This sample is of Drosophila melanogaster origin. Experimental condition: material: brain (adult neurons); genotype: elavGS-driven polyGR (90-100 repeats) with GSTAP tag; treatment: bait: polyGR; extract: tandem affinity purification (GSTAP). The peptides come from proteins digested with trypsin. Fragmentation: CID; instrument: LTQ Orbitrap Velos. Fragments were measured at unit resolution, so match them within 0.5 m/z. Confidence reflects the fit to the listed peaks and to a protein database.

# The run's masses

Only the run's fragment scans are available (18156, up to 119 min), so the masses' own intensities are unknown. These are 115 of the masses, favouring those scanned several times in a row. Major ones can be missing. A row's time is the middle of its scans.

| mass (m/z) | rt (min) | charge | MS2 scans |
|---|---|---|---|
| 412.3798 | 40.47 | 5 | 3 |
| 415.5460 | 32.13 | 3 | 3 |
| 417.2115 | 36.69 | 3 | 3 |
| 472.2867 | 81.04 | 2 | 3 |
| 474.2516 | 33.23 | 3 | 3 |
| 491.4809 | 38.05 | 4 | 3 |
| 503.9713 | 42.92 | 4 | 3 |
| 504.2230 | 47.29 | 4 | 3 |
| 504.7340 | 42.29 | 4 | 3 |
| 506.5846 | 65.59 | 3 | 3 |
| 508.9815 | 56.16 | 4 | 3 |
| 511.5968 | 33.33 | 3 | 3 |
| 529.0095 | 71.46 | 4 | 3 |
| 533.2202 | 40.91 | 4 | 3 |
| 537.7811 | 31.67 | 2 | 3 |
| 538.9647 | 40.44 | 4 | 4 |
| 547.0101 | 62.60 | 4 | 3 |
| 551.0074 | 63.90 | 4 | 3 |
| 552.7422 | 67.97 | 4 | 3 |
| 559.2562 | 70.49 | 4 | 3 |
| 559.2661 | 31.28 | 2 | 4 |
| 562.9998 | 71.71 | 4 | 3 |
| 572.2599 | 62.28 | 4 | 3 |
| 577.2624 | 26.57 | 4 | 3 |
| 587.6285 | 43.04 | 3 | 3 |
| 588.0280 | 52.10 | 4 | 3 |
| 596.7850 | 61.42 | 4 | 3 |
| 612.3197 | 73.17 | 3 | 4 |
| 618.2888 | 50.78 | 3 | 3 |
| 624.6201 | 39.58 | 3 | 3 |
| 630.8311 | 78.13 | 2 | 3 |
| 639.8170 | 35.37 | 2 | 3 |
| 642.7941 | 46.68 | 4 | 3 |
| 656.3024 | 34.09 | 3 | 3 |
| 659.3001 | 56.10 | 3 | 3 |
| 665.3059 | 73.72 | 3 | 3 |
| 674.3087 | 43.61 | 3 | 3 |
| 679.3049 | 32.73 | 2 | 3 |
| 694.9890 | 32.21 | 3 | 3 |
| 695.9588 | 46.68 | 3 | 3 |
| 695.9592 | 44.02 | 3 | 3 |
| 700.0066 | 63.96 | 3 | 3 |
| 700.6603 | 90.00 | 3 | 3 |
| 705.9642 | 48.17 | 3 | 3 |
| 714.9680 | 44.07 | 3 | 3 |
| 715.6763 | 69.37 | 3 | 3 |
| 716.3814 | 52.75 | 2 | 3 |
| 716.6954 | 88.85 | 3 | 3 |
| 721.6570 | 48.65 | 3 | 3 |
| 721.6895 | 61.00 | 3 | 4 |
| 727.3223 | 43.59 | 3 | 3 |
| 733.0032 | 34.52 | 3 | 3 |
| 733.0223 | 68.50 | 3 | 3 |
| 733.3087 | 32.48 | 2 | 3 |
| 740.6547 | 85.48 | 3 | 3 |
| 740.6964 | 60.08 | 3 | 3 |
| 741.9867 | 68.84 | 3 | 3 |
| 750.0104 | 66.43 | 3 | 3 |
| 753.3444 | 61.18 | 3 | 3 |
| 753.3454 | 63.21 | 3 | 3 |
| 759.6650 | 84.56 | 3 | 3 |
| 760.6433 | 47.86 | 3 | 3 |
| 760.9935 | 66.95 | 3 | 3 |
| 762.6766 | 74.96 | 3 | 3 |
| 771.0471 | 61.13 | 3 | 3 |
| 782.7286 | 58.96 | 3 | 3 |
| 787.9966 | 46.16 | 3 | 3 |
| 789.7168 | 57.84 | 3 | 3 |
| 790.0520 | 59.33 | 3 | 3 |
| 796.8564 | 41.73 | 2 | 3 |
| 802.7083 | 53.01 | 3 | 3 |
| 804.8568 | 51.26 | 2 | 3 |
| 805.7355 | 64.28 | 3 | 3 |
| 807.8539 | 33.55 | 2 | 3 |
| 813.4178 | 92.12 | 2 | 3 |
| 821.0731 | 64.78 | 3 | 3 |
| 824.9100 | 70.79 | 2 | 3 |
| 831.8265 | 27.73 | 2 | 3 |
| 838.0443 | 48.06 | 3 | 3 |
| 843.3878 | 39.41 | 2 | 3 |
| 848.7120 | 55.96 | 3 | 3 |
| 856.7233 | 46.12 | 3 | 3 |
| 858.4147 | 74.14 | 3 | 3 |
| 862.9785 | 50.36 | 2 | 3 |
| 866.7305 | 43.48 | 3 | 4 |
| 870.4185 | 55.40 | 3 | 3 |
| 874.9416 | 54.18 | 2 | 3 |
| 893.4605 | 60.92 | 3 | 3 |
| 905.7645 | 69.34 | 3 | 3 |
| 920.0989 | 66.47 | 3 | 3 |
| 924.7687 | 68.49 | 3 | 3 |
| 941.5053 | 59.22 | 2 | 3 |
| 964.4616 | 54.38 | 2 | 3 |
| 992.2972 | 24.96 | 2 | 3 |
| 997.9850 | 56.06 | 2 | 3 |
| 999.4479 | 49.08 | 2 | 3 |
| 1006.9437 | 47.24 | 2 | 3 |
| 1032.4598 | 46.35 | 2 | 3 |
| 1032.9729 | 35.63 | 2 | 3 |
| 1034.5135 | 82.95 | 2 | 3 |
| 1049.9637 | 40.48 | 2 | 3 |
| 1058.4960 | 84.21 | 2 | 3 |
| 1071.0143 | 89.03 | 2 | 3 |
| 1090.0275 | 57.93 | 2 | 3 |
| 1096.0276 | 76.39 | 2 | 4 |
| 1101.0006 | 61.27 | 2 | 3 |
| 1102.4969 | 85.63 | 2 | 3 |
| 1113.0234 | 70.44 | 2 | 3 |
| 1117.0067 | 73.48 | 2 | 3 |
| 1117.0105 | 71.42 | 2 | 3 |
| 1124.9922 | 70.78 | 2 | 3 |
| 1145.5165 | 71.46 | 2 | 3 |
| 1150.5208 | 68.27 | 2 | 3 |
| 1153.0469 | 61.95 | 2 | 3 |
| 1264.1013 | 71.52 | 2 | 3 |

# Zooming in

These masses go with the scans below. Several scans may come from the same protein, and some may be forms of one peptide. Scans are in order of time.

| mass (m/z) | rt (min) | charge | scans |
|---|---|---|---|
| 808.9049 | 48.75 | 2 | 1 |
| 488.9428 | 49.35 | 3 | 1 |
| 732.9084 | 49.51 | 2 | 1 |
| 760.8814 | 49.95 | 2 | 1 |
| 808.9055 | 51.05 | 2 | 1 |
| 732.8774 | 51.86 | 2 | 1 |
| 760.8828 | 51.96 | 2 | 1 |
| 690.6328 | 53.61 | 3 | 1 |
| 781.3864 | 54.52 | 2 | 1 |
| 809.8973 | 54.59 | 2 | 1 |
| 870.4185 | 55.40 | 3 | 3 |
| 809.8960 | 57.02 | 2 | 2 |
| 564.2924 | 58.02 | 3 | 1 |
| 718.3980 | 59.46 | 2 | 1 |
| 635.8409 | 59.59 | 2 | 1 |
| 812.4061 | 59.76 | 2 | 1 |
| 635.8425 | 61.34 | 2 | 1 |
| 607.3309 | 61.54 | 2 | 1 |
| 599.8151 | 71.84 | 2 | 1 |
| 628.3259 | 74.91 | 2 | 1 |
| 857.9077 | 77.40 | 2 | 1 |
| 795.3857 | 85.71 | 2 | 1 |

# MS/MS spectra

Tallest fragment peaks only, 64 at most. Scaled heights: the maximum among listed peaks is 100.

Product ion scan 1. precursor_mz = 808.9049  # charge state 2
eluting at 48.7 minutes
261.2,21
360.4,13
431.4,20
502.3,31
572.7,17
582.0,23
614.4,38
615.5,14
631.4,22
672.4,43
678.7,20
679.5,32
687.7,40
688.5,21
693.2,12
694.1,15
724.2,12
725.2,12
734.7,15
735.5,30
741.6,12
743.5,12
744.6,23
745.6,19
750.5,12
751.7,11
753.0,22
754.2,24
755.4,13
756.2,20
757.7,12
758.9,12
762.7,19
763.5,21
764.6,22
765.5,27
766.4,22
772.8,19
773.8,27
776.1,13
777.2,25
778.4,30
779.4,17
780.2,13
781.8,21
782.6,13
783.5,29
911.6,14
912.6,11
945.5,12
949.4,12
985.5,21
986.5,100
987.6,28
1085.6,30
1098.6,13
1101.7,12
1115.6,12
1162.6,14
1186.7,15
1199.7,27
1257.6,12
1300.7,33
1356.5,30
Candidate peptides:
1. GC(cam)VTNVE(cam)QGLAAVNK (medium)
Source protein: Acetyl-CoA carboxylase, isoform A (Acc, A1Z784), if the peptide is right
Labelled peaks: {"986.5": "y9", "672.4": "y7", "614.4": "b6-NH3", "1300.7": "y12", "502.3": "y5", "1085.6": "y10", "783.5": "y8-NH3", "987.6": "y9 13C", "1199.7": "y11", "631.4": "b6", "985.5": "b9-NH3", "261.2": "y2", "431.4": "y4", "1186.7": "b11", "615.5": "y6", "360.4": "y3", "1098.6": "b10-NH3", "945.5": "b8", "1115.6": "b10", "1257.6": "b12"}

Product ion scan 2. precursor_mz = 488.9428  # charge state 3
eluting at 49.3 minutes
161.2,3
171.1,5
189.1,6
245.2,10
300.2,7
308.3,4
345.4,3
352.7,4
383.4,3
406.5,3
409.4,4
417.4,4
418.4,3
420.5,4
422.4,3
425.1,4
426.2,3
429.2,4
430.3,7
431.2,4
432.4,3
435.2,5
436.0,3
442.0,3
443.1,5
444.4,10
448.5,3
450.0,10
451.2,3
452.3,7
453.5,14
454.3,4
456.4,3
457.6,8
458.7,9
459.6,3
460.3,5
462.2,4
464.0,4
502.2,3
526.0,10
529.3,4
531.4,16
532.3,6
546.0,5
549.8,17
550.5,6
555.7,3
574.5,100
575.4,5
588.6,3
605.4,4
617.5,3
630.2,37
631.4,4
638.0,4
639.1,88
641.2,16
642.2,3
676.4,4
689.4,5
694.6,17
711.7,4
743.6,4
Candidate peptides:
1. STEPIH(cam)IVSVAVR (medium)
Source protein: Acetyl-CoA carboxylase, isoform A (Acc, A1Z784), if the peptide is right
Labelled peaks: {"574.5": "y10^2+", "639.1": "y11^2+", "630.2": "y6", "531.4": "y5", "526.0": "y9^2+", "444.4": "y4", "458.7": "b8-H2O^2+", "189.1": "b2", "532.3": "y5 13C", "743.6": "y7", "631.4": "y6 13C"}

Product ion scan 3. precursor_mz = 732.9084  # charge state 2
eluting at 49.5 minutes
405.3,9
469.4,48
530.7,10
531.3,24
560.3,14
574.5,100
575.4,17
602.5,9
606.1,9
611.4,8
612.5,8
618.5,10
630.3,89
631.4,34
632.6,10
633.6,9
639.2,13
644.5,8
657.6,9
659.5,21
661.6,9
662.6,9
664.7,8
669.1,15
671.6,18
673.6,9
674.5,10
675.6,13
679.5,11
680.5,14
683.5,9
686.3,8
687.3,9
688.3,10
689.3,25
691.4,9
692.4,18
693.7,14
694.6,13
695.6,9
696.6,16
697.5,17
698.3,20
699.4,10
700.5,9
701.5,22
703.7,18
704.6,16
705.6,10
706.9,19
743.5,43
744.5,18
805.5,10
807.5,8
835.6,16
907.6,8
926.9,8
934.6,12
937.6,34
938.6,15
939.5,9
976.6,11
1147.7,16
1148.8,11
Candidate peptides:
1. STEPIH(cam)IVSVAVR (fairly high)
Source protein: Acetyl-CoA carboxylase, isoform A (Acc, A1Z784)
Labelled peaks: {"574.5": "y10^2+", "630.3": "y6", "469.4": "y8^2+", "743.5": "y7", "937.6": "y8", "631.4": "y6 13C", "531.3": "y5", "744.5": "y7 13C", "835.6": "b7", "1147.7": "y10", "938.6": "y8 13C", "934.6": "b8", "1148.8": "y10 13C"}

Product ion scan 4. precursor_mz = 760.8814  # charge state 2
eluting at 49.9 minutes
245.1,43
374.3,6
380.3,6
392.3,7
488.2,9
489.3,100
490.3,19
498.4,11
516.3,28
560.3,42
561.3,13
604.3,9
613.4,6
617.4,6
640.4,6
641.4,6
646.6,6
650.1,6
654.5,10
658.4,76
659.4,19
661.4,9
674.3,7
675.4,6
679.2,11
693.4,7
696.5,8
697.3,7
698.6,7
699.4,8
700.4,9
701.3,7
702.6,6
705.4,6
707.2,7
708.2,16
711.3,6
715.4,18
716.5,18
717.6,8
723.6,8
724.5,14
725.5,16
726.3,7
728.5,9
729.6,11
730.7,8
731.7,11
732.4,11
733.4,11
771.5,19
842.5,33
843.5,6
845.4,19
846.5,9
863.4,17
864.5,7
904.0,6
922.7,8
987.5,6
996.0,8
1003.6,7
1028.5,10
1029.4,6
Candidate peptides:
1. TYDLE(cam)ALPTANQK (medium)
Source protein: Acetyl-CoA carboxylase, isoform A (Acc, A1Z784), if the peptide is right
Labelled peaks: {"658.4": "y6", "842.5": "y8", "771.5": "y7", "845.4": "b7-H2O", "659.4": "y6 13C", "863.4": "b7", "679.2": "b5", "732.4": "b6-H2O", "1028.5": "y9", "846.5": "b7-H2O 13C", "661.4": "b5-H2O", "864.5": "b7 13C", "640.4": "y6-H2O", "843.5": "y8 13C", "380.3": "b3", "1029.4": "y9 13C"}

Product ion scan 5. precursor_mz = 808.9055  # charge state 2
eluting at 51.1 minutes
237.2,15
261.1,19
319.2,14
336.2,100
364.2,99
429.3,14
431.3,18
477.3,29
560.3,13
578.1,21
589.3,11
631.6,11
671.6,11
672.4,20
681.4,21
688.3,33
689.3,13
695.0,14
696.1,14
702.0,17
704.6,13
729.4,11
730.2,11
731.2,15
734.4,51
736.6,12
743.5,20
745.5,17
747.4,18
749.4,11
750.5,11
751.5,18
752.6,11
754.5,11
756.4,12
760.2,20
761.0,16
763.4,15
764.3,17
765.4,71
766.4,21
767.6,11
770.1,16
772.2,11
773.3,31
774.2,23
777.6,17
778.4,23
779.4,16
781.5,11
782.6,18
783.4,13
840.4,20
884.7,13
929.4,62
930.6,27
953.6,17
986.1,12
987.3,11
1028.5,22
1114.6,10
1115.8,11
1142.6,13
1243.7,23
Candidate peptides:
1. (cam)-GC(cam)VTNVEQGLAAVNK (medium)
Source protein: Acetyl-CoA carboxylase, isoform A (Acc, A1Z784), if the peptide is right
Labelled peaks: {"929.4": "y9", "688.3": "b6", "1243.7": "y12", "1028.5": "y10", "672.4": "y7", "261.1": "y2", "431.3": "y4", "689.3": "b6 13C", "1142.6": "y11", "589.3": "b5"}

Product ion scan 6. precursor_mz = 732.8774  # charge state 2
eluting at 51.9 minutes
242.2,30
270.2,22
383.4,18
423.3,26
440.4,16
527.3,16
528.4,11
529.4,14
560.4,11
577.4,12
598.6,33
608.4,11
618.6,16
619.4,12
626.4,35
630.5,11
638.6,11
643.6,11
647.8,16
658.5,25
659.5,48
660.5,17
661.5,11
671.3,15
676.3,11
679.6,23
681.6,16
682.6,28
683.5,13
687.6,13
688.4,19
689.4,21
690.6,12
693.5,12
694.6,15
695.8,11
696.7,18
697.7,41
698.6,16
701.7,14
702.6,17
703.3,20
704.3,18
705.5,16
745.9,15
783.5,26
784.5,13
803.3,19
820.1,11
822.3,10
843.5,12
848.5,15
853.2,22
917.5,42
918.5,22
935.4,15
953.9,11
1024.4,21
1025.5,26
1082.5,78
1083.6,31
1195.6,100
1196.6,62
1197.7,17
Candidate peptides:
1. (cam)-IVIGNQTC(cam)VFEK (low)
Source protein: Acetyl-CoA carboxylase, isoform A (Acc, A1Z784), if the peptide is right
Labelled peaks: {"1195.6": "y10", "1082.5": "y9", "1196.6": "y10 13C", "598.6": "y10^2+", "1083.6": "y9 13C", "242.2": "a2", "682.6": "b6 or y5", "1025.5": "y8", "423.3": "y3", "783.5": "b7 or y6", "270.2": "b2", "383.4": "b3", "440.4": "b4"}

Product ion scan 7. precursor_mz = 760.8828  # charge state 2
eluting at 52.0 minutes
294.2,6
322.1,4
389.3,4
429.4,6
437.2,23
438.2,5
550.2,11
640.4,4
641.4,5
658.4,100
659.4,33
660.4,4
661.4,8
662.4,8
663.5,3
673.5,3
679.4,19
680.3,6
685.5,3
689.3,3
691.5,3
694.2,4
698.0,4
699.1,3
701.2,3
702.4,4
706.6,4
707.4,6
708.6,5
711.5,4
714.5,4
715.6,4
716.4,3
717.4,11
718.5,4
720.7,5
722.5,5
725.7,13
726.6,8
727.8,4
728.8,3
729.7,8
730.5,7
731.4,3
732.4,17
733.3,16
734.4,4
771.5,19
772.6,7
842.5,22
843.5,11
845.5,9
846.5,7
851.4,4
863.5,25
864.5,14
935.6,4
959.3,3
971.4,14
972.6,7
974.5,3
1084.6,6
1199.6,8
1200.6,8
Candidate peptides:
1. (cam)-TYDLEALPTANQK (medium)
Source protein: Acetyl-CoA carboxylase, isoform A (Acc, A1Z784), if the peptide is right
Labelled peaks: {"658.4": "y6", "659.4": "y6 13C", "863.5": "b7", "437.2": "b3", "842.5": "y8", "679.4": "b5", "771.5": "y7", "732.4": "b6-H2O", "971.4": "y9", "864.5": "b7 13C", "550.2": "b4", "843.5": "y8 13C", "845.5": "b7-H2O", "1199.6": "y11", "661.4": "b5-H2O", "772.6": "y7 13C", "972.6": "y9 13C", "680.3": "b5 13C", "294.2": "a2", "1084.6": "y10", "641.4": "y6-NH3", "438.2": "b3 13C", "389.3": "y3", "322.1": "b2", "640.4": "y6-H2O"}

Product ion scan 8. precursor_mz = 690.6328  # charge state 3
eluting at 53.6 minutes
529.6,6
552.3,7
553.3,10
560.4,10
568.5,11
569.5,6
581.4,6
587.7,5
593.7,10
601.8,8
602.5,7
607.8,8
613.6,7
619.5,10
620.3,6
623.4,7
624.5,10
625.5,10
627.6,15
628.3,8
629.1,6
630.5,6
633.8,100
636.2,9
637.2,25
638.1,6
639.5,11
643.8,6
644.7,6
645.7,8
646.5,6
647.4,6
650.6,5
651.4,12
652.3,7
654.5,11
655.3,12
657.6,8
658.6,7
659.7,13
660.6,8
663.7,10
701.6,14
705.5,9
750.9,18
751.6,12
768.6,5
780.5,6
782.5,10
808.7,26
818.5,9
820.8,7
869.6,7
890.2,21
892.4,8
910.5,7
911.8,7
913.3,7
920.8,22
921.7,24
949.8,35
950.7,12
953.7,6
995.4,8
Candidate peptides:
1. QYYDVESQFQYGHYDK (high)
Source protein: Acetyl-CoA carboxylase, isoform A (Acc, A1Z784)
Labelled peaks: {"808.7": "y13^2+", "637.2": "y10^2+", "890.2": "y14^2+", "750.9": "y12^2+", "701.6": "y11^2+", "593.7": "y9^2+ or y14^3+", "782.5": "y6", "619.5": "y5", "892.4": "y7-H2O", "910.5": "y7"}

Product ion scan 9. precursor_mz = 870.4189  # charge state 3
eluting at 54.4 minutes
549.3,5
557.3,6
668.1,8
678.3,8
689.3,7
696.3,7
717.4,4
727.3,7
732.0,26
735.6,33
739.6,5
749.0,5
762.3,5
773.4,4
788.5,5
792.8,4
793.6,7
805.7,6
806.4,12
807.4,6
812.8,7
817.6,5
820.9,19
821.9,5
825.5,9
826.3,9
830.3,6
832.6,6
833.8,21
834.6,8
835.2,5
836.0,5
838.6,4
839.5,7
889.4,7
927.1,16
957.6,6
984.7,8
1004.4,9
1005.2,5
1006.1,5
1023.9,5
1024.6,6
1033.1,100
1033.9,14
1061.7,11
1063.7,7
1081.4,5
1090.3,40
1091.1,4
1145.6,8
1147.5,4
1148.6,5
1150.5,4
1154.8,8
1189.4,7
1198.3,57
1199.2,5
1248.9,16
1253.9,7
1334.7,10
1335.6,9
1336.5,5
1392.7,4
Candidate peptides:
1. ITSENPDE(cam)GFKPSSGTVQELNFR (medium)
2. ITSENPD(cam)EGFKPSSGTVQELNFR (very low)
Source protein: Acetyl-CoA carboxylase, isoform A (Acc, A1Z784), if the peptide is right
Labelled peaks, assuming the first: {"1033.1": "y18^2+", "1198.3": "y21^2+", "1090.3": "y19^2+", "732.0": "y13^2+", "833.8": "y15^2+", "927.1": "y16^2+", "1248.9": "y22^2+", "806.4": "y6", "1334.7": "y12", "1335.6": "y12 13C", "1145.6": "y20-H2O^2+", "678.3": "y5", "984.7": "y17^2+", "668.1": "y12^2+", "1063.7": "y9", "807.4": "y6 13C", "549.3": "y4", "1147.5": "b10", "1150.5": "y10"}

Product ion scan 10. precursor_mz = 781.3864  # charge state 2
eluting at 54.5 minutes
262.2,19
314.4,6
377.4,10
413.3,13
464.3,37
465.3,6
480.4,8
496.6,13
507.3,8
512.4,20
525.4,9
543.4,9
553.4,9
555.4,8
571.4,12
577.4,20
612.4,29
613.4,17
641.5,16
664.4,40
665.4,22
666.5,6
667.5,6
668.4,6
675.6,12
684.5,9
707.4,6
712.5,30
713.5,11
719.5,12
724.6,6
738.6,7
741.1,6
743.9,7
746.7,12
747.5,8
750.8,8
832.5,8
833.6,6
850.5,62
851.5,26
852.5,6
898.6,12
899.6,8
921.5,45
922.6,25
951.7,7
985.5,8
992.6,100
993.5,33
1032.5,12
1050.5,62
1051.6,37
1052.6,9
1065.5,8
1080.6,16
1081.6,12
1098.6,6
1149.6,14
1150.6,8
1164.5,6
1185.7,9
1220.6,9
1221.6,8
Candidate peptides:
1. VLEAVEAADSISDSR (high)
Source protein: Acetyl-CoA carboxylase, isoform A (Acc, A1Z784)
Labelled peaks: {"850.5": "y8", "1050.5": "y10", "921.5": "y9", "664.4": "y6", "464.3": "y4", "1051.6": "y10 13C", "712.5": "b7", "851.5": "y8 13C", "922.6": "y9 13C", "665.4": "y6 13C", "512.4": "b5", "577.4": "y5", "262.2": "y2", "1080.6": "b11-H2O", "641.5": "b6", "1149.6": "y11", "413.3": "b4", "1081.6": "b11-H2O 13C", "898.6": "b9", "675.6": "y13^2+", "1032.5": "y10-H2O", "713.5": "b7 13C", "377.4": "y3", "1220.6": "y12", "684.5": "a7", "1185.7": "b12", "1150.6": "y11 13C", "1221.6": "y12 13C", "985.5": "b10", "899.6": "b9 13C", "832.5": "y8-H2O", "1098.6": "b11", "314.4": "a3", "465.3": "y4 13C"}

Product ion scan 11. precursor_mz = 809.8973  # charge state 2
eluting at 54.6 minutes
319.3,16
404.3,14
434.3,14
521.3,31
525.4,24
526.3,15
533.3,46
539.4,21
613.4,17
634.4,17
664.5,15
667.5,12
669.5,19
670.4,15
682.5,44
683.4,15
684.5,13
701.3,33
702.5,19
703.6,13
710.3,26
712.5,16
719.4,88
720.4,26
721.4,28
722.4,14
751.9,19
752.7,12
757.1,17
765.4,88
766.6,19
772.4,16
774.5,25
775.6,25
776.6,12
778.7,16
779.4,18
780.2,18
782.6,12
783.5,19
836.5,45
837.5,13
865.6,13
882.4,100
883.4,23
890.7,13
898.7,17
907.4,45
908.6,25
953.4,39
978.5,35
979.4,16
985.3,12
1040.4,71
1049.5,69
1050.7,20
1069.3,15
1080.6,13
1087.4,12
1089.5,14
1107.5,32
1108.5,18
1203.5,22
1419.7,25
Compared with scan 10, this peptide measures about 57.02 Da heavier. Recurring here: that scan's b7 and b9. Shifted by that mass: scan 10's y3 to 434.3, y4 to 521.3, y5 to 634.4, y6 to 721.4, y8 to 907.4.
Candidate peptides:
1. VLEAVEAADSISD(cam)SR (medium)
Source protein: Acetyl-CoA carboxylase, isoform A (Acc, A1Z784), if the peptide is right
Labelled peaks: {"765.4": "b8-H2O", "836.5": "y7", "907.4": "y8", "978.5": "y9", "1107.5": "y10", "521.3": "y4", "721.4": "y6", "908.6": "y8 13C", "783.5": "b8", "1108.5": "y10 13C", "898.7": "b9", "613.4": "a6", "634.4": "y5", "712.5": "b7", "979.4": "y9 13C", "722.4": "y6 13C", "1089.5": "y10-H2O", "434.3": "y3", "837.5": "y7 13C", "1080.6": "b11-H2O"}

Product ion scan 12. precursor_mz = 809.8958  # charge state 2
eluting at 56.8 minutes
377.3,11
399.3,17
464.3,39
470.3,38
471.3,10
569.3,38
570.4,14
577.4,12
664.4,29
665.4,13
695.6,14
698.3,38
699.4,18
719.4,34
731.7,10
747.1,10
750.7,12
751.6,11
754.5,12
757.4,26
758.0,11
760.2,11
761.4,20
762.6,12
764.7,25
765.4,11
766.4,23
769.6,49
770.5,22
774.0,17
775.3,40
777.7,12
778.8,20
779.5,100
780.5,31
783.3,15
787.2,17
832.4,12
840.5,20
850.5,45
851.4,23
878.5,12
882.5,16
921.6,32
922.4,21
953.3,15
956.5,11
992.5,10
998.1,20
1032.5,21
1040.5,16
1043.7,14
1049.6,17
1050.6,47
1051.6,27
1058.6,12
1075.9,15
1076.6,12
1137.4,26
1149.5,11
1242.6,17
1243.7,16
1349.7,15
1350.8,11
Compared with scan 10, the neutral mass is about 57.02 Da heavier. Recurring here: that scan's y3, y4, y5, y6, y8, y9, y10 and y11. Moved by the same mass: that scan's b4 to 470.3, b5 to 569.3, b6 to 698.3, b7 to 769.6, b12 to 1242.6.
Candidate peptides:
1. (cam)-VLEAVEAADSISDSR (medium)
Source protein: Acetyl-CoA carboxylase, isoform A (Acc, A1Z784), if the peptide is right
Labelled peaks: {"779.5": "y7", "769.6": "b7", "1050.6": "y10", "850.5": "y8", "464.3": "y4", "698.3": "b6", "470.3": "b4", "569.3": "b5", "921.6": "y9", "780.5": "y7 13C", "664.4": "y6", "1051.6": "y10 13C", "851.4": "y8 13C", "770.5": "b7 13C", "922.4": "y9 13C", "1032.5": "y10-H2O", "761.4": "y7-H2O", "840.5": "b8", "699.4": "b6 13C", "399.3": "b3", "1242.6": "b12", "1243.7": "b12 13C", "1349.7": "y13", "570.4": "b5 13C", "665.4": "y6 13C", "577.4": "y5", "832.4": "y8-H2O", "762.6": "y7-H2O 13C", "377.3": "y3", "1149.5": "y11", "1350.8": "y13 13C", "471.3": "b4 13C"}

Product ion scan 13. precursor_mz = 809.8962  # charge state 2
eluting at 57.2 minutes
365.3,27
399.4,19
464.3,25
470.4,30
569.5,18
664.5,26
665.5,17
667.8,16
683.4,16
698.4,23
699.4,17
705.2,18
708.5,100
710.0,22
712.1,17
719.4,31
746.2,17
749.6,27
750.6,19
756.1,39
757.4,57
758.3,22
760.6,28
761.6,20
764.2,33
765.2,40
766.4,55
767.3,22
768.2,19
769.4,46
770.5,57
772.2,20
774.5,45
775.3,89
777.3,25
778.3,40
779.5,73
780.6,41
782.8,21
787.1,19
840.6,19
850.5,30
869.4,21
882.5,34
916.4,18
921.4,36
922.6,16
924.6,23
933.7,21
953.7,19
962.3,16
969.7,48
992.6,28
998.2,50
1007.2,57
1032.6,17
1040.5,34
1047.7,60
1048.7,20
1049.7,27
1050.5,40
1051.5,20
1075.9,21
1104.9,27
Candidate peptides:
1. VLE(cam)AVEAADSISDSR (very low)
2. (cam)-VLEAVEAADSISDSR (very low)
Source protein: Acetyl-CoA carboxylase, isoform A (Acc, A1Z784), if the peptide is right
Labelled peaks, assuming the first: {"779.5": "y7", "769.4": "b7", "780.6": "y7 13C", "1050.5": "y10", "921.4": "y9", "470.4": "b4", "850.5": "y8", "760.6": "y14^2+", "664.5": "y6", "464.3": "y4", "698.4": "b6", "1051.5": "y10 13C", "840.6": "b8", "399.4": "b3", "569.5": "b5", "922.6": "y9 13C"}

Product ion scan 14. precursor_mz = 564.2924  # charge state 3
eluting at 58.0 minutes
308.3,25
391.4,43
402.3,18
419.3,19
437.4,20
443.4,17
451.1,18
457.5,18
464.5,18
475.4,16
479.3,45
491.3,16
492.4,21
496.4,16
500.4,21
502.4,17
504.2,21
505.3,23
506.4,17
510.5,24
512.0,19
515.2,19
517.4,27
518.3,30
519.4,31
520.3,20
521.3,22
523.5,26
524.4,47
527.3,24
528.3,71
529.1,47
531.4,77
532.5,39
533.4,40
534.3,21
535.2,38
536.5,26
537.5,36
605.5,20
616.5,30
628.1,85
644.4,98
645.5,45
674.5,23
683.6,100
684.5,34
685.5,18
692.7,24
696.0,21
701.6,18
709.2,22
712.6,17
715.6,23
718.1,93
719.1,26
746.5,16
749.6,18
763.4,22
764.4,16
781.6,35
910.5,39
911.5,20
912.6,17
Candidate peptides:
1. H(cam)LEPASAFHLELNR (low)
2. (cam)-HLEPASAFHLELNR (very low)
3. HLE(cam)PASAFHLELNR (very low)
Source protein: Acetyl-CoA carboxylase, isoform A (Acc, A1Z784), if the peptide is right
Labelled peaks, assuming the first: {"644.4": "y5", "628.1": "y11^2+", "531.4": "y4", "524.4": "b9^2+", "391.4": "y6^2+", "910.5": "b8", "781.6": "y6", "308.3": "b2", "692.7": "y12^2+", "763.4": "b7", "500.4": "y8^2+", "911.5": "b8 13C", "437.4": "b3", "605.5": "b5", "419.3": "b3-H2O or y11^3+", "402.3": "y3"}

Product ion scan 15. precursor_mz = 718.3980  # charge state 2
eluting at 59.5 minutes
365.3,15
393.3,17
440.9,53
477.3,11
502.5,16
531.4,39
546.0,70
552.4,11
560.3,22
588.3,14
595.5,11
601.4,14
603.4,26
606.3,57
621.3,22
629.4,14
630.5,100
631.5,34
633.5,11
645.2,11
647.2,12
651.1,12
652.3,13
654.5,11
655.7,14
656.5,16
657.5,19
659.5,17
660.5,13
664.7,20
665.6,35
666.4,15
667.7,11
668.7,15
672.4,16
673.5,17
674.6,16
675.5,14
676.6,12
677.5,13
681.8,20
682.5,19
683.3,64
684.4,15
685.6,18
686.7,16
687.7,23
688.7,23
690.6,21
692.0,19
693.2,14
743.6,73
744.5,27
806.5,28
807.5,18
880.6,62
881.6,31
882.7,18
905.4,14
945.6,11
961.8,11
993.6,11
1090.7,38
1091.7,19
Against scan 3, this peptide measures about 29.02 Da lighter. Shared peaks include that scan's y5, y6 and y7. Moved by the same mass: scan 3's b7 to 806.5.
Candidate peptides:
1. (fo)-STEPIHIVSVAVR (medium)
Source protein: Acetyl-CoA carboxylase, isoform A (Acc, A1Z784), if the peptide is right
Labelled peaks: {"630.5": "y6", "743.6": "y7", "546.0": "y10^2+", "880.6": "y8", "440.9": "y8^2+", "531.4": "y5", "1090.7": "y10", "631.5": "y6 13C", "881.6": "y8 13C", "806.5": "b7", "744.5": "y7 13C", "807.5": "b7 13C", "993.6": "y9"}

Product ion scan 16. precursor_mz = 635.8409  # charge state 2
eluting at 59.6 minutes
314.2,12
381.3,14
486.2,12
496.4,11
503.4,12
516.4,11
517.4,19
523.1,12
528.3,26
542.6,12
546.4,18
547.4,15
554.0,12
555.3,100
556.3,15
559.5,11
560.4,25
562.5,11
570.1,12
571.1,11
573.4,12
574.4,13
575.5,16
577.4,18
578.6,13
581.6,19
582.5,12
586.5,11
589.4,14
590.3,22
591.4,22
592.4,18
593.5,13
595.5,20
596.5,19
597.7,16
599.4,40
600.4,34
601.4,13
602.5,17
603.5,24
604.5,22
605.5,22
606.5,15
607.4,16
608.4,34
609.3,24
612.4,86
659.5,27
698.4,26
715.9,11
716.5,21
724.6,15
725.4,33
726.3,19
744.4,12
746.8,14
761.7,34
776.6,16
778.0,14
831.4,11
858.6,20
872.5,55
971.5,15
Candidate peptides:
1. EGLVFLGPPE(cam)R (medium)
Source protein: Acetyl-CoA carboxylase, isoform A (Acc, A1Z784), if the peptide is right
Labelled peaks: {"555.3": "y4", "612.4": "y5", "872.5": "y7", "725.4": "y6", "659.5": "b6", "528.3": "b5-H2O", "698.4": "b7-H2O", "716.5": "b7", "726.3": "y6 13C", "556.3": "y4 13C", "971.5": "y8", "381.3": "b4-H2O"}

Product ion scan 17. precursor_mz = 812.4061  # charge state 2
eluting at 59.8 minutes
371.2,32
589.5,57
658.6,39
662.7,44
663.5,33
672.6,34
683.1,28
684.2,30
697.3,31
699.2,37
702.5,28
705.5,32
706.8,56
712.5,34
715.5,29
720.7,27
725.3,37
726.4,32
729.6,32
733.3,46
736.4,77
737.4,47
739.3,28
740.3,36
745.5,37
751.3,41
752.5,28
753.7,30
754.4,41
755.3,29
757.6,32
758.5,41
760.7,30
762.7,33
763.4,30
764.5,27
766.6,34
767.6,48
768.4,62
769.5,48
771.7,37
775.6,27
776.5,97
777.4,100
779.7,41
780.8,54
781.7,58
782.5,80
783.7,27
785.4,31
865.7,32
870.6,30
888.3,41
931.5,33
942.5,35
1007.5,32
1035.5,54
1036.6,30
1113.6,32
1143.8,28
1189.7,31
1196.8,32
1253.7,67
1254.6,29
Candidate peptides:
1. RVDTTEE(cam)FPGLFR (very low)
2. RVDTTE(cam)EFPGLFR (very low)
Source protein: Acetyl-CoA carboxylase, isoform A (Acc, A1Z784), if the peptide is right
Labelled peaks, assuming the first: {"736.4": "y6", "1253.7": "y10", "589.5": "y5", "1035.5": "b8", "737.4": "y6 13C", "888.3": "b7", "371.2": "b3", "1036.6": "b8 13C", "1254.6": "y10 13C", "702.5": "b6"}

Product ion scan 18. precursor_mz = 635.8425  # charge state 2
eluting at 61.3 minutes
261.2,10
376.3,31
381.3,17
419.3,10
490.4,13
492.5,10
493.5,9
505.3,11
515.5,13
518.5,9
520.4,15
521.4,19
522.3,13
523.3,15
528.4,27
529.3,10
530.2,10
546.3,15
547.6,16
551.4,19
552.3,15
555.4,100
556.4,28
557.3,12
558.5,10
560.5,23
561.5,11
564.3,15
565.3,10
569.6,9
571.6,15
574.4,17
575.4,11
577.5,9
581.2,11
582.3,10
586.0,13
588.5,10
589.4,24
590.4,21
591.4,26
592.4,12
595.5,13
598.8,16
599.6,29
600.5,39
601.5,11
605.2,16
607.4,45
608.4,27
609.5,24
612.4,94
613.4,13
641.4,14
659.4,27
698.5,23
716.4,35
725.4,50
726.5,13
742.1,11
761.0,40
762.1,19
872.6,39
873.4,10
Candidate peptides:
1. EGLVFLGPPE(cam)R (medium)
Source protein: Acetyl-CoA carboxylase, isoform A (Acc, A1Z784), if the peptide is right
Labelled peaks: {"555.4": "y4", "612.4": "y5", "725.4": "y6", "872.6": "y7", "716.4": "b7", "556.4": "y4 13C", "659.4": "b6", "528.4": "b5-H2O", "698.5": "b7-H2O", "381.3": "b4-H2O", "546.3": "b5", "571.6": "y10^2+", "641.4": "b6-H2O", "726.5": "y6 13C", "613.4": "y5 13C", "529.3": "b5-H2O 13C", "873.4": "y7 13C"}

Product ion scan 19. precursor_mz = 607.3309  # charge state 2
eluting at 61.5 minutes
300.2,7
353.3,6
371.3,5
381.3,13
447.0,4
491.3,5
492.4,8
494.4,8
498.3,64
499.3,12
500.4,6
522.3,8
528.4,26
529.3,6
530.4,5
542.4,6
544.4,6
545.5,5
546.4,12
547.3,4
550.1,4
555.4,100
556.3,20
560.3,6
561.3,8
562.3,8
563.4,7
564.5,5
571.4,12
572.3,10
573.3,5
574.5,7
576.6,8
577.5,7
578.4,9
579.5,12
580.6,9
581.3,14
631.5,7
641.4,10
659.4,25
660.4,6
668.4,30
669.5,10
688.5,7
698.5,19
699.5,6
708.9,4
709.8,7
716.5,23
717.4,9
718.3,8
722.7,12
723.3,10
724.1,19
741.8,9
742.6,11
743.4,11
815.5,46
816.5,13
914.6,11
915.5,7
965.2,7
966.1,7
Candidate peptides:
1. EGLVFLGPPER (high)
Source protein: Acetyl-CoA carboxylase, isoform A (Acc, A1Z784)
Labelled peaks: {"555.4": "y5", "498.3": "y4", "815.5": "y7", "668.4": "y6", "528.4": "b5-H2O", "659.4": "b6", "716.5": "b7", "556.3": "y5 13C", "698.5": "b7-H2O", "816.5": "y7 13C", "381.3": "b4-H2O", "499.3": "y4 13C", "546.4": "b5", "914.6": "y8", "641.4": "b6-H2O", "669.5": "y6 13C", "717.4": "b7 13C", "631.5": "a6", "300.2": "b3", "915.5": "y8 13C", "660.4": "b6 13C", "699.5": "b7-H2O 13C", "529.3": "b5-H2O 13C", "371.3": "a4", "547.3": "b5 13C"}

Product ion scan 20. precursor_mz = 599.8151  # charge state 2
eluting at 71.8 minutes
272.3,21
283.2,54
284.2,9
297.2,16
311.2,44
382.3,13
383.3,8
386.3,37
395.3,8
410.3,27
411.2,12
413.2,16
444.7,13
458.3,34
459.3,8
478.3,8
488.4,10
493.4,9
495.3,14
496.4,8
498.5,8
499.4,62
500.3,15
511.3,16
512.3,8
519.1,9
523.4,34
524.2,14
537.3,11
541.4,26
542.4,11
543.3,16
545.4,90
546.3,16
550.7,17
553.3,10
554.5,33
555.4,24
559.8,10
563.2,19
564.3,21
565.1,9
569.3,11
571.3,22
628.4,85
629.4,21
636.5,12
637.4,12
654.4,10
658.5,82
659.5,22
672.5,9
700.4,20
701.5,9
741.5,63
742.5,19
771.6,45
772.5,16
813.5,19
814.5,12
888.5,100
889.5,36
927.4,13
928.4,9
Candidate peptides:
1. YFFLELNPR (high)
Source protein: Acetyl-CoA carboxylase, isoform A (Acc, A1Z784)
Labelled peaks: {"888.5": "y7", "628.4": "y5", "741.5": "y6", "499.4": "y4", "283.2": "a2", "311.2": "b2", "386.3": "y3", "889.5": "y7 13C", "458.3": "b3", "571.3": "b4", "629.4": "y5 13C", "272.3": "y2", "700.4": "b5", "813.5": "b6", "742.5": "y6 13C", "500.3": "y4 13C", "814.5": "b6 13C", "553.3": "b4-H2O", "701.5": "b5 13C", "459.3": "b3 13C"}

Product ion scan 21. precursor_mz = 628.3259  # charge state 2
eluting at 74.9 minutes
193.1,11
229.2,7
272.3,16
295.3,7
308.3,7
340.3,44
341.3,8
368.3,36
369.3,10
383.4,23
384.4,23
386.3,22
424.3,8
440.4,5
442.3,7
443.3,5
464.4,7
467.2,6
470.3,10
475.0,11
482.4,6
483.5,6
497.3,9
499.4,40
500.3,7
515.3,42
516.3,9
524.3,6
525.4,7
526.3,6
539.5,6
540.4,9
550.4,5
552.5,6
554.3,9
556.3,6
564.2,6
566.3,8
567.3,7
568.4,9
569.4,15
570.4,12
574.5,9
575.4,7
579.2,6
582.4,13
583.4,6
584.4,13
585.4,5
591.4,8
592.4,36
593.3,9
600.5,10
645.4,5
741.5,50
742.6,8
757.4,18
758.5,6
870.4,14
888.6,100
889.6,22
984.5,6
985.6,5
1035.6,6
Against scan 20, the neutral mass is about 57.02 Da heavier. Recurring here: scan 20's y2, y3, y4, y6 and y7. Shifted by that mass: that scan's b2 to 368.3, b3 to 515.3, b5 to 757.4, b6 to 870.4.
Candidate peptides:
1. (cam)-YFFLELNPR (fairly high)
Source protein: Acetyl-CoA carboxylase, isoform A (Acc, A1Z784)
Labelled peaks: {"888.6": "y7", "741.5": "y6", "340.3": "a2", "515.3": "b3", "499.4": "y4", "368.3": "b2", "386.3": "y3", "889.6": "y7 13C", "757.4": "b5", "272.3": "y2", "870.4": "b6", "193.1": "a1", "516.3": "b3 13C", "497.3": "b3-H2O", "742.6": "y6 13C", "500.3": "y4 13C", "1035.6": "y8", "984.5": "b7", "758.5": "b5 13C", "482.4": "y4-NH3"}

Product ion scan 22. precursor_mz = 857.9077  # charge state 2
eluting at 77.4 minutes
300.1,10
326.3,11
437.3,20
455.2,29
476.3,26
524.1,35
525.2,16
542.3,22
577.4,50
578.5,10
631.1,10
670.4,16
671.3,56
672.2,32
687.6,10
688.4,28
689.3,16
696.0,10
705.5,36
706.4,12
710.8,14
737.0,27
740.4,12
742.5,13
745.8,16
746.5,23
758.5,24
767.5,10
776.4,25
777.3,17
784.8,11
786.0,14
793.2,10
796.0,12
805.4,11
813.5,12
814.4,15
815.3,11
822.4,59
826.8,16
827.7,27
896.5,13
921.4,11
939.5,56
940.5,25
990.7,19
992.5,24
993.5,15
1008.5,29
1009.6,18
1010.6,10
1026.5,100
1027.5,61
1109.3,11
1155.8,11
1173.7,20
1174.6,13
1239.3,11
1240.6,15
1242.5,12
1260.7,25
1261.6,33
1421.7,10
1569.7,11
Candidate peptides:
1. (pyro)-QITESFSSFQTSLEK (high)
Source protein: Acetyl-CoA carboxylase, isoform A (Acc, A1Z784)
Labelled peaks: {"1026.5": "y9", "1027.5": "y9 13C", "671.3": "b6-H2O", "939.5": "y8", "577.4": "y5", "705.5": "y6", "672.2": "b6-H2O 13C", "455.2": "b4", "1008.5": "y9-H2O", "688.4": "y6-NH3", "476.3": "y4", "940.5": "y8 13C", "776.4": "b7", "1260.7": "y11", "992.5": "b9-H2O", "758.5": "b7-H2O", "542.3": "b5", "1173.7": "y10", "437.3": "b4-H2O", "745.8": "y13^2+", "689.3": "b6", "1174.6": "y10 13C", "706.4": "y6 13C", "326.3": "b3", "631.1": "y11^2+", "1421.7": "b13-H2O", "578.5": "y5 13C"}

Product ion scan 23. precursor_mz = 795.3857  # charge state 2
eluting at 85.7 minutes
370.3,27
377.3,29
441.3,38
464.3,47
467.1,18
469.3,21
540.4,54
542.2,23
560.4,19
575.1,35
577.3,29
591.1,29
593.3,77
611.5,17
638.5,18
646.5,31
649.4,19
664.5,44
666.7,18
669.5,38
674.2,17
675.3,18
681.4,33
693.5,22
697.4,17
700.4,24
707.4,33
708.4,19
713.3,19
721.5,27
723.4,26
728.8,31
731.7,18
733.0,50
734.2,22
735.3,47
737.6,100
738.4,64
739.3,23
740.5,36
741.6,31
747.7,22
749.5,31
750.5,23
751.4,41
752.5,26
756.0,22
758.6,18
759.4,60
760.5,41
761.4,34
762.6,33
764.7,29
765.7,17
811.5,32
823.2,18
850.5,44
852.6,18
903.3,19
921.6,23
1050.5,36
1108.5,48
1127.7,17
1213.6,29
Against scan 10, this peptide measures about 28.00 Da heavier. Recurring here: that scan's y3, y4, y5, y6, y8, y9, y10 and y13^2+. Moved by the same mass: that scan's b4 to 441.3, b5 to 540.4, b6 to 669.5, b7 to 740.5, b12 to 1213.6.
Candidate peptides:
1. (fo)-VLEAVEAADSISDSR (fairly high)
Source protein: Acetyl-CoA carboxylase, isoform A (Acc, A1Z784)
Labelled peaks: {"540.4": "b5", "464.3": "y4", "664.5": "y6", "850.5": "y8", "441.3": "b4", "669.5": "b6", "740.5": "b7", "1050.5": "y10", "811.5": "b8", "1213.6": "b12", "577.3": "y5", "377.3": "y3", "370.3": "b3", "921.6": "y9", "675.3": "y13^2+"}

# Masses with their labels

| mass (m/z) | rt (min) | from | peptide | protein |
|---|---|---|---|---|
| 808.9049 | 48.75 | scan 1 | GC(cam)VTNVE(cam)QGLAAVNK (uncertain) | Acc, if the peptide is right |
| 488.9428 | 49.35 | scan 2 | STEPIH(cam)IVSVAVR (uncertain) | Acc, if the peptide is right |
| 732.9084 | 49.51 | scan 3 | STEPIH(cam)IVSVAVR | Acc |
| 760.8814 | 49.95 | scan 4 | TYDLE(cam)ALPTANQK (uncertain) | Acc, if the peptide is right |
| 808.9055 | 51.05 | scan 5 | (cam)-GC(cam)VTNVEQGLAAVNK (uncertain) | Acc, if the peptide is right |
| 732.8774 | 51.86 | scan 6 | (cam)-IVIGNQTC(cam)VFEK (uncertain) | Acc, if the peptide is right |
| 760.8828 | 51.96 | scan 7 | (cam)-TYDLEALPTANQK (uncertain) | Acc, if the peptide is right |
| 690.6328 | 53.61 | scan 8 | QYYDVESQFQYGHYDK | Acc |
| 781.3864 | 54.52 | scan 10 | VLEAVEAADSISDSR | Acc |
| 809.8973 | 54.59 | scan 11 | VLEAVEAADSISD(cam)SR (uncertain) | Acc, if the peptide is right |
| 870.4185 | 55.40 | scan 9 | ITSENPDE(cam)GFKPSSGTVQELNFR (uncertain) | Acc, if the peptide is right |
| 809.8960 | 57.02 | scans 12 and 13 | (cam)-VLEAVEAADSISDSR (uncertain) | Acc, if the peptide is right |
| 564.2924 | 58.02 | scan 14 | H(cam)LEPASAFHLELNR (uncertain) | Acc, if the peptide is right |
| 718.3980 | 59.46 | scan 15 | (fo)-STEPIHIVSVAVR (uncertain) | Acc, if the peptide is right |
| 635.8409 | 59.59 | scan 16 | EGLVFLGPPE(cam)R (uncertain) | Acc, if the peptide is right |
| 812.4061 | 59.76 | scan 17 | RVDTTEE(cam)FPGLFR (only a guess) | Acc, if the peptide is right |
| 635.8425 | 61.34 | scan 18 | EGLVFLGPPE(cam)R (uncertain) | Acc, if the peptide is right |
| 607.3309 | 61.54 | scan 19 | EGLVFLGPPER | Acc |
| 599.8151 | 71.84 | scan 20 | YFFLELNPR | Acc |
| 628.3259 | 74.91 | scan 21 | (cam)-YFFLELNPR | Acc |
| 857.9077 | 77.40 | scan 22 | (pyro)-QITESFSSFQTSLEK | Acc |
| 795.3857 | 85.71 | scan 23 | (fo)-VLEAVEAADSISDSR | Acc |

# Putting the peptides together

- Scans 3, 8, 10, 19, 20, 21, 22 and 23: 6 peptides of Acetyl-CoA carboxylase, isoform A (Acc, A1Z784). These scans cover residues 367-377, 570-578, 780-794, 1129-1144, 1389-1403 and 1427-1439 of its 2482 residues. Scans 1, 2, 4, 5, 6, 7, 9, 11, 12, 13, 14, 15, 16, 17 and 18 may belong here too.